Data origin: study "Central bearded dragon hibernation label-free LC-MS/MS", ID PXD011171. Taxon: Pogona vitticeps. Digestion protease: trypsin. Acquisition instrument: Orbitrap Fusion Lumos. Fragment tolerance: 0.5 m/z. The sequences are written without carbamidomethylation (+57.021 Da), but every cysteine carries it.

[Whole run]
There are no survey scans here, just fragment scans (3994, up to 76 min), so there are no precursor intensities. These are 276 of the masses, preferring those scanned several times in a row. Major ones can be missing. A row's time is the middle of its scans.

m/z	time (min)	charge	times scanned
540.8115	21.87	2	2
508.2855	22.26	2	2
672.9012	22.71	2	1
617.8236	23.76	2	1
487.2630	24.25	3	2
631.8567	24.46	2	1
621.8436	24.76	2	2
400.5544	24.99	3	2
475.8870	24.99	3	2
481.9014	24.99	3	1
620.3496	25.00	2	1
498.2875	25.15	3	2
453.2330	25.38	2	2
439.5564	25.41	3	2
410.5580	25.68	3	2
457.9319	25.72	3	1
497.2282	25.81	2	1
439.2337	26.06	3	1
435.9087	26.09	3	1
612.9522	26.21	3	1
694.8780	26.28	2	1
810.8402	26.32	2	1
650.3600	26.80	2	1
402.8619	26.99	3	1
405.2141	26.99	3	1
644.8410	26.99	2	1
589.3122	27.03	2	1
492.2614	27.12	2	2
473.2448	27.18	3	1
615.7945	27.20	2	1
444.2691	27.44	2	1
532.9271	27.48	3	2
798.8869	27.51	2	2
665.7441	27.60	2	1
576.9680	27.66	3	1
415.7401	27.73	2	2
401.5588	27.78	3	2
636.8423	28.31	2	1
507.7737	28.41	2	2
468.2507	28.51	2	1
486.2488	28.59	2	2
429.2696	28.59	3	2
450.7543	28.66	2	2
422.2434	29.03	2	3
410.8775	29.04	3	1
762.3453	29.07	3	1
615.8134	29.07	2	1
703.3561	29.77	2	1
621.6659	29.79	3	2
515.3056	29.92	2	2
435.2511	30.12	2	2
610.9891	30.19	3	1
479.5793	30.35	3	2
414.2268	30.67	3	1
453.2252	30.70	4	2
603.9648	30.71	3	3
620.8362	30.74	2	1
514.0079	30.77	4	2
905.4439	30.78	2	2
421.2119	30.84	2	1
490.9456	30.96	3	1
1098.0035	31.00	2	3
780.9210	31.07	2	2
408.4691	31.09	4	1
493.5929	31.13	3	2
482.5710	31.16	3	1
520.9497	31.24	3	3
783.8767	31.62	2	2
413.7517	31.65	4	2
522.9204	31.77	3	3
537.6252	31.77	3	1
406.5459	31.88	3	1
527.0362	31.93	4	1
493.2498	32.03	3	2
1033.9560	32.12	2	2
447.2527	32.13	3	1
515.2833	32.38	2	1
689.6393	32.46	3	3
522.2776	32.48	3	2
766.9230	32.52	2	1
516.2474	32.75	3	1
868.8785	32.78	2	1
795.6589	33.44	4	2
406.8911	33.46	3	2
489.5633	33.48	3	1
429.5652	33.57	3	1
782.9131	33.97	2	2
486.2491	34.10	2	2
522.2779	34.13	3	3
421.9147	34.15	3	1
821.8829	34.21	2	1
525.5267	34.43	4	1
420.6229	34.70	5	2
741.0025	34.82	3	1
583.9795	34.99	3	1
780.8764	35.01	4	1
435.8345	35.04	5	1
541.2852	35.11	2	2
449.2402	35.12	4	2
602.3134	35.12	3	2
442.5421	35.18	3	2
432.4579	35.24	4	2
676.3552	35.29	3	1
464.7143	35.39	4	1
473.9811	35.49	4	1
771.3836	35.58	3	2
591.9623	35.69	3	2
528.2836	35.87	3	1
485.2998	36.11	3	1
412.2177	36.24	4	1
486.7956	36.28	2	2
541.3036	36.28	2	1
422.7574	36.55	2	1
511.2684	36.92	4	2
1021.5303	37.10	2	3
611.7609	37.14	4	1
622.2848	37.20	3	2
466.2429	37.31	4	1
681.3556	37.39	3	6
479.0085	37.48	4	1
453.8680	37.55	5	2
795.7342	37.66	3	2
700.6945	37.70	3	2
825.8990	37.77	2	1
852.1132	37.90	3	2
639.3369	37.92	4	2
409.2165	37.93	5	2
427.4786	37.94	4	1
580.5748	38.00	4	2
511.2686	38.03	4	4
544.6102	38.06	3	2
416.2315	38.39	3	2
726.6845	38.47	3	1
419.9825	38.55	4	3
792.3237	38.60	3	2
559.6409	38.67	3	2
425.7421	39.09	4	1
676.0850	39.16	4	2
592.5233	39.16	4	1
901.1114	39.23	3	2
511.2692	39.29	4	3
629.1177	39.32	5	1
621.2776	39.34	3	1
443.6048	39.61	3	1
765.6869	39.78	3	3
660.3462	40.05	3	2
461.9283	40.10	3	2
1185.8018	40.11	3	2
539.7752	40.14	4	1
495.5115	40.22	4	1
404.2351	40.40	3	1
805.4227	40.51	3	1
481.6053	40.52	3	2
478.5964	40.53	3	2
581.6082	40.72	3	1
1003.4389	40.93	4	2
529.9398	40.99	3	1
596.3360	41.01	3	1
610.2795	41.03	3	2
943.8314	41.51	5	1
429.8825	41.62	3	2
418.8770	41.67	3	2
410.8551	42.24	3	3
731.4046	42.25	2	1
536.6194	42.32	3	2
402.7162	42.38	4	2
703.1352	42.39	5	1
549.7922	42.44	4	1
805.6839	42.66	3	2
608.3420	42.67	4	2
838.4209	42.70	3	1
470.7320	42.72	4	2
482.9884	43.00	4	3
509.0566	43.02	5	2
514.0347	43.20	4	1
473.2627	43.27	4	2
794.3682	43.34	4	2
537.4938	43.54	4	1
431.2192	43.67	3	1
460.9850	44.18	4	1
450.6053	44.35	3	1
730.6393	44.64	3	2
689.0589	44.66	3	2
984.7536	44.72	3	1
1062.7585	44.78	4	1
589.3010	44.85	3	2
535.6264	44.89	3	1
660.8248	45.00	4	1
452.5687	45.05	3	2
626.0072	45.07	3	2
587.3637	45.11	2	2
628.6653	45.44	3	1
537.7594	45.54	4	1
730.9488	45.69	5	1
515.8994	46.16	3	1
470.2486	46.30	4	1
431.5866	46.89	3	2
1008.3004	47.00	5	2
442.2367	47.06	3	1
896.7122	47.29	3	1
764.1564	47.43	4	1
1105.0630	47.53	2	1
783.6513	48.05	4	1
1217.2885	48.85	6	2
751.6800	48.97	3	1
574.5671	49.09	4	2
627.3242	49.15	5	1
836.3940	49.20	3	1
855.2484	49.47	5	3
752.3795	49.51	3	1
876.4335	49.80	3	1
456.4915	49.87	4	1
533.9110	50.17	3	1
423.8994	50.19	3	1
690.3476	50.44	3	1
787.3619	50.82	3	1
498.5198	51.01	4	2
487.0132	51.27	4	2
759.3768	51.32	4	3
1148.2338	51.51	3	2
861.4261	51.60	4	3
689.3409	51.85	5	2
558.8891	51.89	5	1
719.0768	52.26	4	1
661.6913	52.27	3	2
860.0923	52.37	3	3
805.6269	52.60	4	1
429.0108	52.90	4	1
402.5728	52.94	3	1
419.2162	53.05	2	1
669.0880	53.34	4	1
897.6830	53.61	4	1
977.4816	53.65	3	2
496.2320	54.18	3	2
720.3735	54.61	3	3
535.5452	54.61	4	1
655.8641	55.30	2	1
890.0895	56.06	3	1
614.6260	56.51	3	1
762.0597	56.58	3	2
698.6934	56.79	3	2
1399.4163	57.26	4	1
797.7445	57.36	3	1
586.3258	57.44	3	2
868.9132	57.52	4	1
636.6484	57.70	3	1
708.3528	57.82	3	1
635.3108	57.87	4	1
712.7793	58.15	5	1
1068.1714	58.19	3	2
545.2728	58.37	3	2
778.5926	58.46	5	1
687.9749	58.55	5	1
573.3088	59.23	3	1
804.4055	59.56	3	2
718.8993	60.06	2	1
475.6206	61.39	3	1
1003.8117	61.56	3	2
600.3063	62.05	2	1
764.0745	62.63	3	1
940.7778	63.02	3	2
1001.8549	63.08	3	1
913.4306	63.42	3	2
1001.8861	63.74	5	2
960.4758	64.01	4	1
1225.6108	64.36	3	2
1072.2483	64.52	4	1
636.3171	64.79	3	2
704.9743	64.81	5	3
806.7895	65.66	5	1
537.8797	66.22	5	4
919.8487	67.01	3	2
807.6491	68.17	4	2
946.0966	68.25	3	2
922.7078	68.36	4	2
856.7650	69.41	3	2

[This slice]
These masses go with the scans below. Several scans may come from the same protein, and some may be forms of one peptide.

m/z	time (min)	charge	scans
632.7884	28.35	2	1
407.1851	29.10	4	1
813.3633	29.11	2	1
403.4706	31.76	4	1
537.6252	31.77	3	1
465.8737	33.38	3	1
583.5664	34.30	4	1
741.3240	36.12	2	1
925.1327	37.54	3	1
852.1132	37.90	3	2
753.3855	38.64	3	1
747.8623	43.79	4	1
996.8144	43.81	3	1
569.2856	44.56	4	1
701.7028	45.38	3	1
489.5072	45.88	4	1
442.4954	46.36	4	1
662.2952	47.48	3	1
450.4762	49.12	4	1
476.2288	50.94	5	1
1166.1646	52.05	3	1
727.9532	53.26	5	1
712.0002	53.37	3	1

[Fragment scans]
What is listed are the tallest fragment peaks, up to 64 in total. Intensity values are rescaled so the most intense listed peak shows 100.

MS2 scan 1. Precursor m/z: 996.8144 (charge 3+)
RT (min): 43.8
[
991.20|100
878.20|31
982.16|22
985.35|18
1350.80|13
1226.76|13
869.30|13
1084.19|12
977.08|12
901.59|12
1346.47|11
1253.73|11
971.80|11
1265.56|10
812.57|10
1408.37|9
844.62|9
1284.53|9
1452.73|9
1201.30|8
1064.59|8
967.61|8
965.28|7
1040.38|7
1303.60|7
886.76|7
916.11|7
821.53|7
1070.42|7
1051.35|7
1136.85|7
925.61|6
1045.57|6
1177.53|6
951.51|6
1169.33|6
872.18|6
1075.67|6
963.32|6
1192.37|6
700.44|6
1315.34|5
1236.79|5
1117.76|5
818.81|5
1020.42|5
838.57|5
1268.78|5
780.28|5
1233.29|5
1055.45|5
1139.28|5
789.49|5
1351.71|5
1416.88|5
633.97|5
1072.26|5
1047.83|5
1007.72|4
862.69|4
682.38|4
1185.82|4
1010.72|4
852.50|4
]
Labelled peaks: 821.53 y8, 1064.59 y10 +NE, 1177.53 y11 +I, 1452.73 y14 +TSS, 878.20 y24^3, 1265.56 b24^2, 1315.34 b25^2 +V, 1350.80 b26^2 +A, 1253.73 b12-NH3, 991.20 precursor-H2O^3
Leading candidate: GGQDNSRRLTGQHETSSINEFSAGVANR
ID confidence: good

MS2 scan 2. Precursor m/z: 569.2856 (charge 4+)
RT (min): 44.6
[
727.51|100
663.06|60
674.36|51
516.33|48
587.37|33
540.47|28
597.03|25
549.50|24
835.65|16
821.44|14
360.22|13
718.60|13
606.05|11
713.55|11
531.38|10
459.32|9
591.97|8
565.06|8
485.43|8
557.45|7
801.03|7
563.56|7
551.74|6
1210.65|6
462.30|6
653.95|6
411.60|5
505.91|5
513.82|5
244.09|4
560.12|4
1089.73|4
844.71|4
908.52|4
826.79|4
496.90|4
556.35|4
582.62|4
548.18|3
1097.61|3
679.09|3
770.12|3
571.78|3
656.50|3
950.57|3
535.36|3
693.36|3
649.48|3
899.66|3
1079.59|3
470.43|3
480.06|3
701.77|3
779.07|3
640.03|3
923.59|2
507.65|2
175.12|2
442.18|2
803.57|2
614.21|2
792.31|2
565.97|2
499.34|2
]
Labelled peaks: 175.12 y1 +R, 360.22 y3 +AN, 459.32 y4 +V, 516.33 y5 +G, 587.37 y6 +A, 674.36 y7 +S, 821.44 y8 +F, 950.57 y9 +E, 556.35 b5, 693.36 b6 +H, 923.59 b8 +ET, 462.30 b8^2, 505.91 b9^2 +S, 1097.61 b10 +S, 549.50 b10^2, 1210.65 b11 +I, 606.05 b11^2, 663.06 b12^2 +N, 727.51 b13^2 +E, 801.03 b14^2 +F, 908.52 b17^2 +SAG, 499.34 y5-NH3, 1079.59 b10-H2O, 540.47 b10-H2O^2, 597.03 b11-H2O^2, 835.65 b15-H2O^2, 718.60 b13-H2O^2 or y14-NH3^2
Leading candidate: RLTGQHETSSINEFSAGVANR
ID confidence: firm

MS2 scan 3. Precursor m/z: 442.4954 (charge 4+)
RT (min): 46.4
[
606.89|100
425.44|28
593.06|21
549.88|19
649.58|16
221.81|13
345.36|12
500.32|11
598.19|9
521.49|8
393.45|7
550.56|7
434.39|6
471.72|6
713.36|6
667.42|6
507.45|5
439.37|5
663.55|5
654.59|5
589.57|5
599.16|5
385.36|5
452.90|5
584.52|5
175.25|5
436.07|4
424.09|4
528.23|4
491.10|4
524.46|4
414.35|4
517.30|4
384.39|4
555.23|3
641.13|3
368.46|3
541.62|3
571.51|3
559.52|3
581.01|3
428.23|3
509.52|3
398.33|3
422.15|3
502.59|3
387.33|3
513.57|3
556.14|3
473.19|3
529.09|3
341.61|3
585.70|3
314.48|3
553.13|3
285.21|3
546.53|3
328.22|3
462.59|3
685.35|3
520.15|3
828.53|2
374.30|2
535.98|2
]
Labelled peaks: 175.25 y1 +R, 345.36 y3 +GL, 221.81 y4^2 +P, 385.36 b3 +RLD, 500.32 b4 +D, 549.88 b10^2, 606.89 b11^2 +N, 425.44 y4-NH3, 598.19 b11-H2O^2
Leading candidate: RLDDQRASVGNLPGLR
ID confidence: firm

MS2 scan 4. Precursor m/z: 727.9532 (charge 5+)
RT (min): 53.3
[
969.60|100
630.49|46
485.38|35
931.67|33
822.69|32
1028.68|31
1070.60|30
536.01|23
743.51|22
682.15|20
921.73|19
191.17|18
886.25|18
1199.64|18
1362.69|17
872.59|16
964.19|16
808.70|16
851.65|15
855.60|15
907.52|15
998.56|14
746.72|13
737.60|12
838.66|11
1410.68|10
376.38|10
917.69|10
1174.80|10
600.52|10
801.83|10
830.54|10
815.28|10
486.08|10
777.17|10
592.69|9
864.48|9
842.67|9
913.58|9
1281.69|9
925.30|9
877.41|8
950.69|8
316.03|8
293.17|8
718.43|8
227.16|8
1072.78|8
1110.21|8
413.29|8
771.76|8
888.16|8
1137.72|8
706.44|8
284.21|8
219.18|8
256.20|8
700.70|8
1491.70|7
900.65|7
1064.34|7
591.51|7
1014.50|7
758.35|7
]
Labelled peaks: 630.49 y5, 316.03 y5^2, 743.51 y6 +L, 872.59 y7 +E, 969.60 y8 +P, 485.38 y8^2, 1070.60 y9 +T, 536.01 y9^2, 1199.64 y10 +E, 600.52 y10^2, 1362.69 y11 +Y, 682.15 y11^2, 1491.70 y12 +E, 746.72 y12^2, 888.16 y14^2 +PW, 1281.69 y21^2, 219.18 b2 +SM, 864.48 b8, 801.83 b15^2, 851.65 b16^2 +V, 931.67 b17^2 +C, 1137.72 b20^2 +PWE, 718.43 b7-H2O, 842.67 b16-H2O^2, 191.17 a2
Leading candidate: SMTSNSQKPLASRVDVCPWEYETPELPKTER
ID confidence: good

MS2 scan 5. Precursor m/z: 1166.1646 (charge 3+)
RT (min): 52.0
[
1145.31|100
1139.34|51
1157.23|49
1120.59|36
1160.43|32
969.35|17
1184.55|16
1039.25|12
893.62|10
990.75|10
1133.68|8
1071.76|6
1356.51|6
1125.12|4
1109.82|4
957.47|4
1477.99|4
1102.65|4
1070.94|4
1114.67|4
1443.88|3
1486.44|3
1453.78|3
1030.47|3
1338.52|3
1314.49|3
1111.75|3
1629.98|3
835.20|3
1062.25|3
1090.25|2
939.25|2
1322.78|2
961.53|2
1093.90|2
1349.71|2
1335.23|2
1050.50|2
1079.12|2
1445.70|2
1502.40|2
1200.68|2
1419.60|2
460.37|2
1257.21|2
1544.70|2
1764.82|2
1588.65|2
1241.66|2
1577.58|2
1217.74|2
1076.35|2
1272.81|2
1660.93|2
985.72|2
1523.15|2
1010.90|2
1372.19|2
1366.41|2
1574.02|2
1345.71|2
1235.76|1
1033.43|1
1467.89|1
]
Labelled peaks: 1184.55 y10, 1070.94 y18^2, 990.75 y25^3, 1356.51 b12, 1157.23 b20^2, 1322.78 b23^2 +PYA, 1338.52 b12-H2O, 1160.43 precursor-H2O^3
Leading candidate: QVGQDGCGYFEDRRPSANCDPYAVTEAMM[Oxidation]R
ID confidence: tentative
Also possible: QVGQDGCGYFEDRRPSANCDPYAVTEAM[Oxidation]MR [tentative]

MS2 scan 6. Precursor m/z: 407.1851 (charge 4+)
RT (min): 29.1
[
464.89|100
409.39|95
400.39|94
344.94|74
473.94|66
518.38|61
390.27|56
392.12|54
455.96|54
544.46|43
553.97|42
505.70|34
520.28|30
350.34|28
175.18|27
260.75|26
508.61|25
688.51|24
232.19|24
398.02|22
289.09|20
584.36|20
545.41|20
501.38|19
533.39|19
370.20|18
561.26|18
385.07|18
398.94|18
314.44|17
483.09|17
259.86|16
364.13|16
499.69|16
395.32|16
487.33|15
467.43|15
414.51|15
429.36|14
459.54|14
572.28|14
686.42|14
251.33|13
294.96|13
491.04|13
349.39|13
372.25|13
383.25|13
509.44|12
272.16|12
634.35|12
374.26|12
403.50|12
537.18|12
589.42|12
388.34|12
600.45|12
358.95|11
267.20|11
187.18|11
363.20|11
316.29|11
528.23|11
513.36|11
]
Labelled peaks: 175.18 y1 +R, 390.27 y3 +SK, 518.38 y4 +K, 688.51 y6 +GI, 344.94 y6^2, 409.39 y7^2 +E, 473.94 y8^2 +E, 553.97 y9^2 +C, 232.19 b2 +CA, 392.12 b3 +C, 520.28 b4 +Q, 372.25 y3-H2O, 501.38 y4-NH3, 364.13 a3
Leading candidate: CACQCEEGIKSKR
ID confidence: firm

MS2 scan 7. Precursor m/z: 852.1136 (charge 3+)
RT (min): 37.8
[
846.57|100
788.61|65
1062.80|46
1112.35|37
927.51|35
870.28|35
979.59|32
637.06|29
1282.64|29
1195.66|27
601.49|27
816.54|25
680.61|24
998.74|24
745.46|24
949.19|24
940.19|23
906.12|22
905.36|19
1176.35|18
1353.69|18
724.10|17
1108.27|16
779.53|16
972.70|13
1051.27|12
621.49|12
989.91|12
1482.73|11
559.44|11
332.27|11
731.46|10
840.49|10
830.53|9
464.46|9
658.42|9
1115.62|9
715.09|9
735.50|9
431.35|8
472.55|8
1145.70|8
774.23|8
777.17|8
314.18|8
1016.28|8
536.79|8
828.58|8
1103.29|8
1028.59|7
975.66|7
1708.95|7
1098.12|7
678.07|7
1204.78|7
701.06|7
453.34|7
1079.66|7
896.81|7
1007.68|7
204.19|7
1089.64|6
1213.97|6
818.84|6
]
Labelled peaks: 204.19 y2 +GK, 332.27 y3 +Q, 431.35 y4 +V, 559.44 y5 +Q, 658.42 y6 +V, 745.46 y7 +S, 816.54 y8 +A, 979.59 y9 +Y, 1195.66 y11 +SE, 1282.64 y12 +S, 1353.69 y13 +A, 1482.73 y14 +E, 1708.95 y16 +PE, 453.34 b4, 621.49 b6 +PA, 846.57 b8 +PK, 472.55 b9^2 +P, 536.79 b10^2 +E, 601.49 b11^2 +E, 637.06 b12^2 +A, 680.61 b13^2 +S, 724.10 b14^2 +S, 788.61 b15^2 +E, 870.28 b16^2 +Y, 905.36 b17^2 +A, 949.19 b18^2 +S, 998.74 b19^2 +V, 1062.80 b20^2 +Q, 1112.35 b21^2 +V, 1176.35 b22^2 +Q, 1204.78 b23^2 +G, 314.18 y3-H2O, 828.58 b8-H2O, 715.09 b14-H2O^2, 779.53 b15-H2O^2, 940.19 b18-H2O^2, 1103.29 b21-H2O^2
Leading candidate: APKRPAPKPEEASSEYASVQVQGK
ID confidence: firm

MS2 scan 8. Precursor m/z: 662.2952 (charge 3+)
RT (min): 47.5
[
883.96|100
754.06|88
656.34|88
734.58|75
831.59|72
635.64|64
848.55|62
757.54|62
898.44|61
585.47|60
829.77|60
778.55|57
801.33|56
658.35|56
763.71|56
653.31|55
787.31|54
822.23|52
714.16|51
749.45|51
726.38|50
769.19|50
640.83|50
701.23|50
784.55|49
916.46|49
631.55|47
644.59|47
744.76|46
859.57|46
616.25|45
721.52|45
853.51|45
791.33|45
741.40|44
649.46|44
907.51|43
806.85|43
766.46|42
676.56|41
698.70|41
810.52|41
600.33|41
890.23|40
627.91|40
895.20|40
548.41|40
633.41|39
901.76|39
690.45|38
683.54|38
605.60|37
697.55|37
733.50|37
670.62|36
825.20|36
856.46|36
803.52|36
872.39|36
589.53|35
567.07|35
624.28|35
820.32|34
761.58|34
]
Labelled peaks: 653.31 y5, 853.51 y7 +VT, 787.31 y13^2, 801.33 b7, 898.44 b8 +P
Leading candidate: RPSANCDPYAVTEAM[Oxidation]MR
ID confidence: tentative
Also possible: RPSANCDPYAVTEAMM[Oxidation]R [speculative]

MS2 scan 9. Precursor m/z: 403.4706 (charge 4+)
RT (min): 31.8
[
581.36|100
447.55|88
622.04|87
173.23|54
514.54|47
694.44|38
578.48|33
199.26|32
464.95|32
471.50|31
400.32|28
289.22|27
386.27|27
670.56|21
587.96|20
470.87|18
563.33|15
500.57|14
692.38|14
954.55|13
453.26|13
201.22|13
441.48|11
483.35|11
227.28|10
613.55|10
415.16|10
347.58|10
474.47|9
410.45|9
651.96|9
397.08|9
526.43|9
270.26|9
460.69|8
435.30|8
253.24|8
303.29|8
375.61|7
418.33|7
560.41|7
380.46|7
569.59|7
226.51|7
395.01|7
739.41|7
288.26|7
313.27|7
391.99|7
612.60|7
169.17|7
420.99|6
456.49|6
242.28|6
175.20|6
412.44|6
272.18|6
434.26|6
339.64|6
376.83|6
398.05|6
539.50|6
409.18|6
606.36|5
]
Labelled peaks: 175.20 y1 +R, 289.22 y2 +N, 560.41 y4 +RD, 400.32 y7^2 +APA, 464.95 y8^2 +E, 514.54 y9^2 +V, 578.48 y10^2 +K, 622.04 y11^2 +S, 415.16 y11^3, 670.56 y12^2 +P, 447.55 y12^3, 201.22 b2 +TV, 526.43 b11^2, 173.23 a2, 386.27 y3-H2O or y10^3
Leading candidate: TVAPSKVEAPARDNR
ID confidence: firm

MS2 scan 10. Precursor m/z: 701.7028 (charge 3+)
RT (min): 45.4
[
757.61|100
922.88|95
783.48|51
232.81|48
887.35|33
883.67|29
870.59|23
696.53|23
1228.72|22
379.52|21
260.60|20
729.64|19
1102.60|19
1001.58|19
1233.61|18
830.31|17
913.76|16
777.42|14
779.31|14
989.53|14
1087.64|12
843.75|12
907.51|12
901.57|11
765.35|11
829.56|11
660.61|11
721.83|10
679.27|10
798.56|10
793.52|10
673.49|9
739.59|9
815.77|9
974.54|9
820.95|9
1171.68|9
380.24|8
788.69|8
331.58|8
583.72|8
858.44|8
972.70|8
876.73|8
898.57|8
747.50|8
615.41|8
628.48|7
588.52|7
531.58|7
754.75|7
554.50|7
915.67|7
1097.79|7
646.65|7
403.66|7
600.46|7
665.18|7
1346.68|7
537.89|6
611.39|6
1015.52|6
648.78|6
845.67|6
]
Labelled peaks: 757.61 y7, 379.52 y7^2, 870.59 y8 +I, 1001.58 y9 +M, 1171.68 y11 +GI, 1228.72 y12 +G, 679.27 y13^2 +K, 729.64 y14^2 +T, 779.31 y15^2 +V, 829.56 y16^2 +T, 887.35 y17^2 +D, 922.88 y18^2 +A, 747.50 b7, 989.53 b10 +KGG, 1102.60 b11 +I, 1233.61 b12 +M, 1346.68 b13 +I, 913.76 y18-H2O^2, 858.44 b8-NH3
Leading candidate: CVADTVTKGGIMIPEKAQGK
ID confidence: firm

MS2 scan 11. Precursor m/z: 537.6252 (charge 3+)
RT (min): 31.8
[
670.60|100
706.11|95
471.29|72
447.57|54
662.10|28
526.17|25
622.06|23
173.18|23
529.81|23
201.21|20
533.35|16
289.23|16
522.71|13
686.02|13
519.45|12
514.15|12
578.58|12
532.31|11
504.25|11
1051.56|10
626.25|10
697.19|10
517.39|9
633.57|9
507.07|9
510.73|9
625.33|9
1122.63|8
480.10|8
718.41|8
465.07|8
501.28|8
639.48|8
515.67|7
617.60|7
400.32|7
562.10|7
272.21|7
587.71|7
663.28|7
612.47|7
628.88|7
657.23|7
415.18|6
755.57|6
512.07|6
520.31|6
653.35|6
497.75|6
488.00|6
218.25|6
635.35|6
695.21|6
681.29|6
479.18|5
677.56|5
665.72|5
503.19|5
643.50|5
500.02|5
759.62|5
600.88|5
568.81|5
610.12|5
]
The same neutral mass as scan 9, in a different charge state and at about the same time. Shared peaks include scan 9's b11^2, y2, y7^2, y9^2, y10^2, y11^2, y12^2 and y12^3.
Labelled peaks: 289.23 y2 +NR, 400.32 y7^2, 514.15 y9^2 +VE, 578.58 y10^2 +K, 622.06 y11^2 +S, 670.60 y12^2 +P, 447.57 y12^3, 706.11 y13^2 +A, 471.29 y13^3, 755.57 y14^2 +V, 504.25 y14^3, 201.21 b2 +TV, 1051.56 b11, 526.17 b11^2, 662.10 b13^2 +RD, 517.39 b11-H2O^2, 173.18 a2
Leading candidate: TVAPSKVEAPARDNR
ID confidence: firm

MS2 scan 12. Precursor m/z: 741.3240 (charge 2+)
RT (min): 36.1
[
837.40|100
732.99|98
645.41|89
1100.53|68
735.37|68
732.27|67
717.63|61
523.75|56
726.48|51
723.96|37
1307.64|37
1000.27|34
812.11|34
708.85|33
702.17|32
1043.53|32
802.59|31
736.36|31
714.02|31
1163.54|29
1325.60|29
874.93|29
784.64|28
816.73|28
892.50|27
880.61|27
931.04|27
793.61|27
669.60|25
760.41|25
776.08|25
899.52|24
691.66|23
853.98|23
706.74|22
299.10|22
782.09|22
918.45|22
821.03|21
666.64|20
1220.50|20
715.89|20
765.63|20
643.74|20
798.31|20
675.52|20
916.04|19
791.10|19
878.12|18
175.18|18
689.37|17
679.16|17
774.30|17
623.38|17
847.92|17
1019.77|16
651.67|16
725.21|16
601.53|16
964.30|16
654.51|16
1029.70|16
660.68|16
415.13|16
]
Labelled peaks: 175.18 y1 +R, 645.41 y5, 760.41 y6 +D, 669.60 y12^2, 837.40 b9, 1000.27 b10 +Y, 1163.54 b11 +Y, 1220.50 b12 +G, 1307.64 b13 +S, 654.51 b13^2, 899.52 y7-NH3, 732.27 precursor-H2O^2
Leading candidate: SGGYGGSRDYYGSR
ID confidence: firm

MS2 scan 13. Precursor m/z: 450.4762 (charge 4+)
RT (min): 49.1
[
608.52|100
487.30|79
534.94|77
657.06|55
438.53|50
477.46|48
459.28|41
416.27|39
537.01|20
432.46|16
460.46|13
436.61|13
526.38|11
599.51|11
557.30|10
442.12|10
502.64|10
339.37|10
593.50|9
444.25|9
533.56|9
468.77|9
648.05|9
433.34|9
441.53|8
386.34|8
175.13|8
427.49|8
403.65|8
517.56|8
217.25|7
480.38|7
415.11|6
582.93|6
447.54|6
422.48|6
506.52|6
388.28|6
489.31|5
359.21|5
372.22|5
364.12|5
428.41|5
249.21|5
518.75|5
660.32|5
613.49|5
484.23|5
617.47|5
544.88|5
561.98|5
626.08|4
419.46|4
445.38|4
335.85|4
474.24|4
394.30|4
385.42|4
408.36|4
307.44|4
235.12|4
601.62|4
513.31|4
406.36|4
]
Labelled peaks: none made
Leading candidate: unknown

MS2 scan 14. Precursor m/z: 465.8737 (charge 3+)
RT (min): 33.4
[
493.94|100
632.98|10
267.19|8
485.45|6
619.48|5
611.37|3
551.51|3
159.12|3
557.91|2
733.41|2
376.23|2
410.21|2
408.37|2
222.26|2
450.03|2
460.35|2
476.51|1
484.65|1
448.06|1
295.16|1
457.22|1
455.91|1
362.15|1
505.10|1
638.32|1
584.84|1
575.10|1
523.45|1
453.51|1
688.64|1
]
Labelled peaks: 376.23 y3 +NSR, 619.48 y5 +QD, 733.41 y7 +GG, 493.94 y9^2 +PR, 551.51 y10^2 +D, 632.98 y11^2 +Y, 410.21 b3 +MYD, 611.37 b11^2, 267.19 a2
Leading candidate: MYDPRGGQDNSR
ID confidence: firm

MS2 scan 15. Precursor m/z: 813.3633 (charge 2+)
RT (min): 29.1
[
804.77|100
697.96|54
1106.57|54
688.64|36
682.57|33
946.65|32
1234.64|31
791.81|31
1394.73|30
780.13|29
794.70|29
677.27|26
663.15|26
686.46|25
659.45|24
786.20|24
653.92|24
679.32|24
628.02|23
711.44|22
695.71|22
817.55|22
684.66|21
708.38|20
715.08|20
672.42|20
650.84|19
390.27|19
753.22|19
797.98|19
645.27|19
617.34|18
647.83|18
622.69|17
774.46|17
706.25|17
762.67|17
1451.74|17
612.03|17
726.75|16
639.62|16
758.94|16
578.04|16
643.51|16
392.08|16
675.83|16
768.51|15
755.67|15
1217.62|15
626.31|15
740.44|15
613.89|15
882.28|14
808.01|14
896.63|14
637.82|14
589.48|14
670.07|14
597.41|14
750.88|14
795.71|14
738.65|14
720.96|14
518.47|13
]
Same neutral mass as scan 6, at another charge and at about the same time. Recurring here: that scan's b3, y3, y4 and y6.
Labelled peaks: 390.27 y3 +SKR, 518.47 y4 +K, 688.64 y6 +GI, 817.55 y7 +E, 946.65 y8 +E, 1106.57 y9 +C, 1234.64 y10 +Q, 1394.73 y11 +C, 697.96 y11^2, 392.08 b3 +CAC, 1451.74 b12, 1217.62 y10-NH3, 663.15 b5-NH3, 804.77 precursor-H2O^2
Leading candidate: CACQCEEGIKSKR
ID confidence: firm

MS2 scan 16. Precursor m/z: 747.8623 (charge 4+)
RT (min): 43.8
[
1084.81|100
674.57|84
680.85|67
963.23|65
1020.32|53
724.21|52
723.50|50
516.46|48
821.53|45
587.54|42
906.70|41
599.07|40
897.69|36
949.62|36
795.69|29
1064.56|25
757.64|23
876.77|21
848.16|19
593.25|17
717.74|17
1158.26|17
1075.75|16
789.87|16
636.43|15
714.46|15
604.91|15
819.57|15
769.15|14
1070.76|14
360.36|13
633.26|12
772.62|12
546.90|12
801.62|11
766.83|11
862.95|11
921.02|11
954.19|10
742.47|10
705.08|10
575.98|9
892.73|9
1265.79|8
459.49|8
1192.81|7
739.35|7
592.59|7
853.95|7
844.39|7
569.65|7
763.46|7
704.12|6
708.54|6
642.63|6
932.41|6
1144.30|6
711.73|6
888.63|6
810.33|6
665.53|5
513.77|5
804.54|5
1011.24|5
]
The same neutral mass as scan 1, in a different charge state and at about the same time. The peaks in common include that scan's b24^2, y8 and y10.
Labelled peaks: 360.36 y3 +ANR, 459.49 y4 +V, 516.46 y5 +G, 587.54 y6 +A, 674.57 y7 +S, 821.53 y8 +F, 1064.56 y10 +NE, 633.26 y12^2 +SI, 769.15 b14^2, 819.57 b15^2 +T, 546.90 b15^3, 862.95 b16^2 +S, 575.98 b16^3, 906.70 b17^2 +S, 604.91 b17^3, 963.23 b18^2 +I, 642.63 b18^3, 1020.32 b19^2 +N, 1084.81 b20^2 +E, 723.50 b20^3, 1158.26 b21^2 +F, 772.62 b21^3, 801.62 b22^3 +S, 1265.79 b24^2 +AG, 844.39 b24^3, 804.54 y8-NH3, 897.69 b17-H2O^2, 954.19 b18-H2O^2, 1011.24 b19-H2O^2, 1075.75 b20-H2O^2, 1192.81 b22-H2O^2
Leading candidate: GGQDNSRRLTGQHETSSINEFSAGVANR
ID confidence: firm

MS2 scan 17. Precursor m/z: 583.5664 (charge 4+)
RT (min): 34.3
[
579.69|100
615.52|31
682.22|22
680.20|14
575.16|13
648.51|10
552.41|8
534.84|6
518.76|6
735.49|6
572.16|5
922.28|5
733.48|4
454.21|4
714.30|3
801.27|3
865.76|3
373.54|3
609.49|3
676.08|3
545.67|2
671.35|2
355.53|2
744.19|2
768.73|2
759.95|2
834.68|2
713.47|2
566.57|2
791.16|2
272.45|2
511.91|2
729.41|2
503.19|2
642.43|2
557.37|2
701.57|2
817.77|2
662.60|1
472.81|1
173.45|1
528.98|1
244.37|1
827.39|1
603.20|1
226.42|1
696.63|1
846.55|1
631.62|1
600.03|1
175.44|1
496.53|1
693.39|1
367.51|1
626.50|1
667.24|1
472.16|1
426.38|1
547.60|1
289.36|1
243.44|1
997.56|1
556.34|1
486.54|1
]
Labelled peaks: none made
Leading candidate: unknown

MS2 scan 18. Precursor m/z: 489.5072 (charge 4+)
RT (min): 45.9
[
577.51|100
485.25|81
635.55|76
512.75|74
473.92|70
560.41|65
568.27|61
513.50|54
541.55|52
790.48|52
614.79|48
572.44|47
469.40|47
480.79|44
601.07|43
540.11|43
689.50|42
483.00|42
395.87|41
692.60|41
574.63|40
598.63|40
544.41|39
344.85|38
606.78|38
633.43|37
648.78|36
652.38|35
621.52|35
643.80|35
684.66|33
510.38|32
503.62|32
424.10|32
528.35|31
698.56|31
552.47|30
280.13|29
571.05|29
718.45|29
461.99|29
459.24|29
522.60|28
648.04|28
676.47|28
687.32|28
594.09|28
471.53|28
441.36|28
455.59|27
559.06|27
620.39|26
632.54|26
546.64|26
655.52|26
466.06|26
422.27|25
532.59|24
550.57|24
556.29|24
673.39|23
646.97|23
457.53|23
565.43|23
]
Labelled peaks: 560.41 y5, 689.50 y6 +E, 790.48 y7 +T, 512.75 y9^2 +SF, 577.51 y10^2 +E, 692.60 y12^2 +TE, 459.24 b5, 572.44 b6 +L, 673.39 b7 +T, 698.56 b13^2, 441.36 b5-H2O, 655.52 b7-H2O, 457.53 b9-H2O^2, 485.25 precursor-H2O^4
Leading candidate: SKVGSLTEESFTEGKISR
ID confidence: firm

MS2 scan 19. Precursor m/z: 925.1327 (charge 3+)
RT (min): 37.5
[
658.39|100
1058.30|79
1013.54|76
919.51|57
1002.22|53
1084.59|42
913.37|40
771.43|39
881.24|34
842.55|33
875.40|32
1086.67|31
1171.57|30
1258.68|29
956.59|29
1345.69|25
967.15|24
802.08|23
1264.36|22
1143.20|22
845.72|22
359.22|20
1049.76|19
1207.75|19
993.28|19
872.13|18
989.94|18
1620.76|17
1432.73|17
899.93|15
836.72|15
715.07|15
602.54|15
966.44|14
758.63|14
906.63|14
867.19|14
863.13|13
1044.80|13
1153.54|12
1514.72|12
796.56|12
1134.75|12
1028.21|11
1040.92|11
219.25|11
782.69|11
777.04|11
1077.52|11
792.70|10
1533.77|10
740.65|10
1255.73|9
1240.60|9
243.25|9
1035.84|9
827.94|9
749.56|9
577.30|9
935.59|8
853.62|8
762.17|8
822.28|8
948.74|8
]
Labelled peaks: 359.22 y3 +SPR, 658.39 y6 +PSD, 771.43 y7 +L, 842.55 y8 +A, 956.59 y9 +N, 1013.54 y10 +G, 1084.59 y11 +A, 1171.57 y12 +S, 1258.68 y13 +S, 1345.69 y14 +S, 1432.73 y15 +S, 1533.77 y16 +T, 1620.76 y17 +S, 875.40 y18^2 +K, 989.94 y20^2 +QT, 1058.30 y21^2 +H, 1086.67 y22^2 +G, 1143.20 y23^2 +L, 1264.36 y25^2 +NK, 602.54 b5, 796.56 b7 +GH, 715.07 b13^2, 845.72 b16^2 +SSS, 881.24 b17^2 +A, 966.44 b19^2 +GN, 1002.22 b20^2 +A, 867.19 b26^3, 1077.52 y22-H2O^2, 906.63 b8-H2O, 749.56 b14-H2O^2, 836.72 b16-H2O^2, 872.13 b17-H2O^2, 993.28 b20-H2O^2, 219.25 a2, 758.63 b14^2 or y16-H2O^2, 802.08 b15^2 or y17-H2O^2, 1049.76 b21-H2O^2 or y21-NH3^2, 1153.54 y12-H2O or b10, 1240.60 y13-H2O or b11, 919.51 precursor-H2O^3
Leading candidate: FVNKLGHQTKSTSSSSAGNALPSDSPR
ID confidence: firm

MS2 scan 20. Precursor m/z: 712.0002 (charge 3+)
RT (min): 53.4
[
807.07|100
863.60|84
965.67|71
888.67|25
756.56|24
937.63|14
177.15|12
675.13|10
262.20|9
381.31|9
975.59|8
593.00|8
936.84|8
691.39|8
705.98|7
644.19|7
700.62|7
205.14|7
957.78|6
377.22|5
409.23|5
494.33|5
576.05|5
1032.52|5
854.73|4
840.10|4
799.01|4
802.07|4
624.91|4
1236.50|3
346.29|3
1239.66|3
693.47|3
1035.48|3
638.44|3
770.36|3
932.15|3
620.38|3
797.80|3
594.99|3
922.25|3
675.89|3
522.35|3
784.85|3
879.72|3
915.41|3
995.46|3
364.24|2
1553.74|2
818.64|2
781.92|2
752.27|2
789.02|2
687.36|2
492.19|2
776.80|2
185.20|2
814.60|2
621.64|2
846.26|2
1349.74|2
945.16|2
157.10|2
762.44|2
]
Labelled peaks: 377.22 y3 +AMR, 492.19 y4 +D, 620.38 y5 +K, 691.39 y6 +A, 346.29 y6^2, 1032.52 y9 +PED, 594.99 y10^2 +R, 675.13 y11^2 +C, 756.56 y12^2 +Y, 807.07 y13^2 +T, 863.60 y14^2 +I, 965.67 y16^2 +GF, 205.14 b2 +GF, 262.20 b3 +G, 409.23 b4 +F, 522.35 b5 +I, 879.72 b15^2, 157.10 y1-H2O, 177.15 a2, 381.31 a4, 494.33 a5
Leading candidate: GFGFITYCRPEDAKDAMR
ID confidence: firm

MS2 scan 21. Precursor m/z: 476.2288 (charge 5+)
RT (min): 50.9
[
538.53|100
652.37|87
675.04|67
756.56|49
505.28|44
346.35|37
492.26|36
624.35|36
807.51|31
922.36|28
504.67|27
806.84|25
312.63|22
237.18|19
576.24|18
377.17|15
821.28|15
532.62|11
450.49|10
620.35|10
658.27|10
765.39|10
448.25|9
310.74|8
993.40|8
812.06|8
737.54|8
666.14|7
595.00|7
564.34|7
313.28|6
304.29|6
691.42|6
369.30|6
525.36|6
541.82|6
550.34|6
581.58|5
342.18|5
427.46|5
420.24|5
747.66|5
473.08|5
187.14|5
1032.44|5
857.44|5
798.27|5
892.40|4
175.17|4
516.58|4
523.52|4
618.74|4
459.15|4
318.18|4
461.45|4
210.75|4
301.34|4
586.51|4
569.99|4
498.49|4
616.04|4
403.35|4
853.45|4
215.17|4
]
Compared with scan 20, this peptide measures about 243.13 Da heavier. Shared peaks include that scan's y5, y6, y6^2, y9, y10^2, y11^2, y12^2 and y13^2. Moved by the same mass: scan 20's b2 to 448.25 (b4 here), b3 to 505.28 (b5 here), b4 to 652.37 (b6 here), b5 to 765.39 (b7 here).
Labelled peaks: 175.17 y1 +R, 377.17 y3 +AM, 492.26 y4 +D, 620.35 y5 +K, 310.74 y5^2, 691.42 y6 +A, 346.35 y6^2, 1032.44 y9 +PED, 595.00 y10^2 +R, 675.04 y11^2 +C, 450.49 y11^3, 756.56 y12^2 +Y, 504.67 y12^3, 806.84 y13^2 +T, 538.53 y13^3, 576.24 y14^3 +I, 301.34 b3 +SRG, 448.25 b4 +F, 505.28 b5 +G, 652.37 b6 +F, 765.39 b7 +I, 420.24 a4, 532.62 y13-H2O^3 or y13-NH3^3
Leading candidate: SRGFGFITYCRPEDAKDAMR
ID confidence: firm

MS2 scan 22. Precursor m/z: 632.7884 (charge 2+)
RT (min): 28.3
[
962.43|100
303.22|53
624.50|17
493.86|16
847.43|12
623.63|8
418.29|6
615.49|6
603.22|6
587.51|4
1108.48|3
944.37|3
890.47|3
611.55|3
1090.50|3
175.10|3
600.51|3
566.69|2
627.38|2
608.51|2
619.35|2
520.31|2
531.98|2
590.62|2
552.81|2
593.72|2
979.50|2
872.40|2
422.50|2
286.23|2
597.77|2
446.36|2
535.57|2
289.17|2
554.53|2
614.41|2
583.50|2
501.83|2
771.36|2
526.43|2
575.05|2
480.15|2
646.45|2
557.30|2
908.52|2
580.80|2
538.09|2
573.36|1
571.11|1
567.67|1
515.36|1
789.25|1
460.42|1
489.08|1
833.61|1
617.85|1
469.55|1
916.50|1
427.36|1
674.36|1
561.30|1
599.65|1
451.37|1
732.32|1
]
Labelled peaks: 175.10 y1 +R, 303.22 y2 +Q, 418.29 y3 +D, 552.81 y9^2, 619.35 b5, 847.43 b7 +ID, 962.43 b8 +D, 1090.50 b9 +Q, 944.37 b8-H2O, 623.63 precursor-H2O^2
Leading candidate: CQSSRIDDQR
ID confidence: firm

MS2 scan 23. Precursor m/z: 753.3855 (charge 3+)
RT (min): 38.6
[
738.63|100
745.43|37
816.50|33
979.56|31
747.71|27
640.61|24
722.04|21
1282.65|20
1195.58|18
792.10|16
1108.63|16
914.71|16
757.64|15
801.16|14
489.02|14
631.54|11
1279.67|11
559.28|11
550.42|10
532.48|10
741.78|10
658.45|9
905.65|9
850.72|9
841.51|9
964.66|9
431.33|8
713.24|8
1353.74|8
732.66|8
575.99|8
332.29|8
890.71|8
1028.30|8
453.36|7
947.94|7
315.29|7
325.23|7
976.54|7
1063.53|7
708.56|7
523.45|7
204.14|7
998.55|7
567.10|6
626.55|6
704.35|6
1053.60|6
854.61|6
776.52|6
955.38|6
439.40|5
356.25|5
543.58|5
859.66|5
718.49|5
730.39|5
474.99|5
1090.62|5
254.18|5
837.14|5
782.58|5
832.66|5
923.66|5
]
Relative to scan 7, this peptide measures about 296.18 Da lighter. Shared peaks include scan 7's y5, y6, y7, y8, y9, y11, y12 and y13. Moved by the same mass, divided by the ion's charge: that scan's b6 to 325.23 (b3 here), b8 to 550.42 (b5 here), b11^2 to 453.36 (b8^2 here), b12^2 to 489.02 (b9^2 here), b13^2 to 532.48 (b10^2 here).
Labelled peaks: 204.14 y2 +GK, 332.29 y3 +Q, 431.33 y4 +V, 559.28 y5 +Q, 658.45 y6 +V, 745.43 y7 +S, 816.50 y8 +A, 979.56 y9 +Y, 1108.63 y10 +E, 1195.58 y11 +S, 1282.65 y12 +S, 1353.74 y13 +A, 741.78 y14^2 +E, 254.18 b2 +RP, 325.23 b3 +A, 550.42 b5 +PK, 776.52 b7 +PE, 453.36 b8^2 +E, 976.54 b9 +A, 489.02 b9^2, 1063.53 b10 +S, 532.48 b10^2, 575.99 b11^2 +S, 1279.67 b12 +E, 640.61 b12^2, 722.04 b13^2 +Y, 757.64 b14^2 +A, 801.16 b15^2 +S, 850.72 b16^2 +V, 914.71 b17^2 +Q, 1028.30 b19^2 +VQ, 1090.62 y10-H2O, 523.45 b10-H2O^2, 631.54 b12-H2O^2, 792.10 b15-H2O^2, 841.51 b16-H2O^2, 905.65 b17-H2O^2 or b8, 747.71 precursor-H2O^3
Leading candidate: RPAPKPEEASSEYASVQVQGK
ID confidence: firm

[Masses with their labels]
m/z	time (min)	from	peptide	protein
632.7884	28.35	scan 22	CQSSRIDDQR	GPSM1
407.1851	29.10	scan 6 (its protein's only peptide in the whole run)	CACQCEEGIKSKR	ITGB8 (rests on one peptide)
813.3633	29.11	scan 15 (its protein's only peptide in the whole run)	CACQCEEGIKSKR	ITGB8 (rests on one peptide)
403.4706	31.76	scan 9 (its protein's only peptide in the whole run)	TVAPSKVEAPARDNR	KIF2A (rests on one peptide)
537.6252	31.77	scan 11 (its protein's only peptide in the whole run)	TVAPSKVEAPARDNR	KIF2A (rests on one peptide)
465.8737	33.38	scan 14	MYDPRGGQDNSR	Glutamine synthetase (A0A6J0UVP6)
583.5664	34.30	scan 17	not assigned	-
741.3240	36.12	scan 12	SGGYGGSRDYYGSR	Cold-inducible RNA-binding protein-like (A0A6J0U042)
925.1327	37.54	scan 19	FVNKLGHQTKSTSSSSAGNALPSDSPR	GPR158
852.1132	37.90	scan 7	APKRPAPKPEEASSEYASVQVQGK	Tyrosine-protein phosphatase non-receptor type substrate 1-like (A0ABM5G532)
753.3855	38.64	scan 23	RPAPKPEEASSEYASVQVQGK	Tyrosine-protein phosphatase non-receptor type substrate 1-like (A0ABM5G532)
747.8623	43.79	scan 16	GGQDNSRRLTGQHETSSINEFSAGVANR	Glutamine synthetase (A0A6J0UVP6)
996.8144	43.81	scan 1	GGQDNSRRLTGQHETSSINEFSAGVANR	Glutamine synthetase (A0A6J0UVP6)
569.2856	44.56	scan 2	RLTGQHETSSINEFSAGVANR	Glutamine synthetase (A0A6J0UVP6)
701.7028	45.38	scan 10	CVADTVTKGGIMIPEKAQGK	HSPE1
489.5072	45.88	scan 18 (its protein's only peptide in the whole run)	SKVGSLTEESFTEGKISR	GIPC2 (rests on one peptide)
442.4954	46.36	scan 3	RLDDQRASVGNLPGLR	GPSM1
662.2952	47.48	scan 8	RPSANCDPYAVTEAM[Oxidation]MR (only a guess)	Glutamine synthetase (A0A6J0UVP6), if the peptide is right
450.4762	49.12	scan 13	not assigned	-
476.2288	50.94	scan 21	SRGFGFITYCRPEDAKDAMR	Cold-inducible RNA-binding protein-like (A0A6J0U042)
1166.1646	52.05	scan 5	QVGQDGCGYFEDRRPSANCDPYAVTEAMM[Oxidation]R (site uncertain)	Glutamine synthetase (A0A6J0UVP6)
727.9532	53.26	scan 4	SMTSNSQKPLASRVDVCPWEYETPELPKTER	GPR158
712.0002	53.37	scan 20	GFGFITYCRPEDAKDAMR	Cold-inducible RNA-binding protein-like (A0A6J0U042)

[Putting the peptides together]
- Scans 1, 2, 5, 14 and 16: 4 peptides of Glutamine synthetase (LOC110087437, A0A6J0UVP6). These scans cover residues 287-319 and 328-357 of its 384 residues. Scan 8 may belong here too.
- Scans 3 and 22: 2 peptides of G-protein-signaling modulator 1 isoform X1 (GPSM1, A0ABM5F5W0). These scans cover residues 569-584 and 613-622 of its 689 residues.
- Scans 4 and 19: 2 peptides of Metabotropic glycine receptor (GPR158, A0A6J0U8M7). These scans cover residues 1124-1181 of its 1201 residues.
- Scans 7 and 23: 2 peptides of Tyrosine-protein phosphatase non-receptor type substrate 1-like (LOC110086039, A0ABM5G532). These scans cover residues 473-496 of its 496 residues.
- Scans 12, 20 and 21: 3 peptides of Cold-inducible RNA-binding protein-like (LOC110081132, A0A6J0U042). These scans cover residues 46-65 and 115-128 of its 148 residues.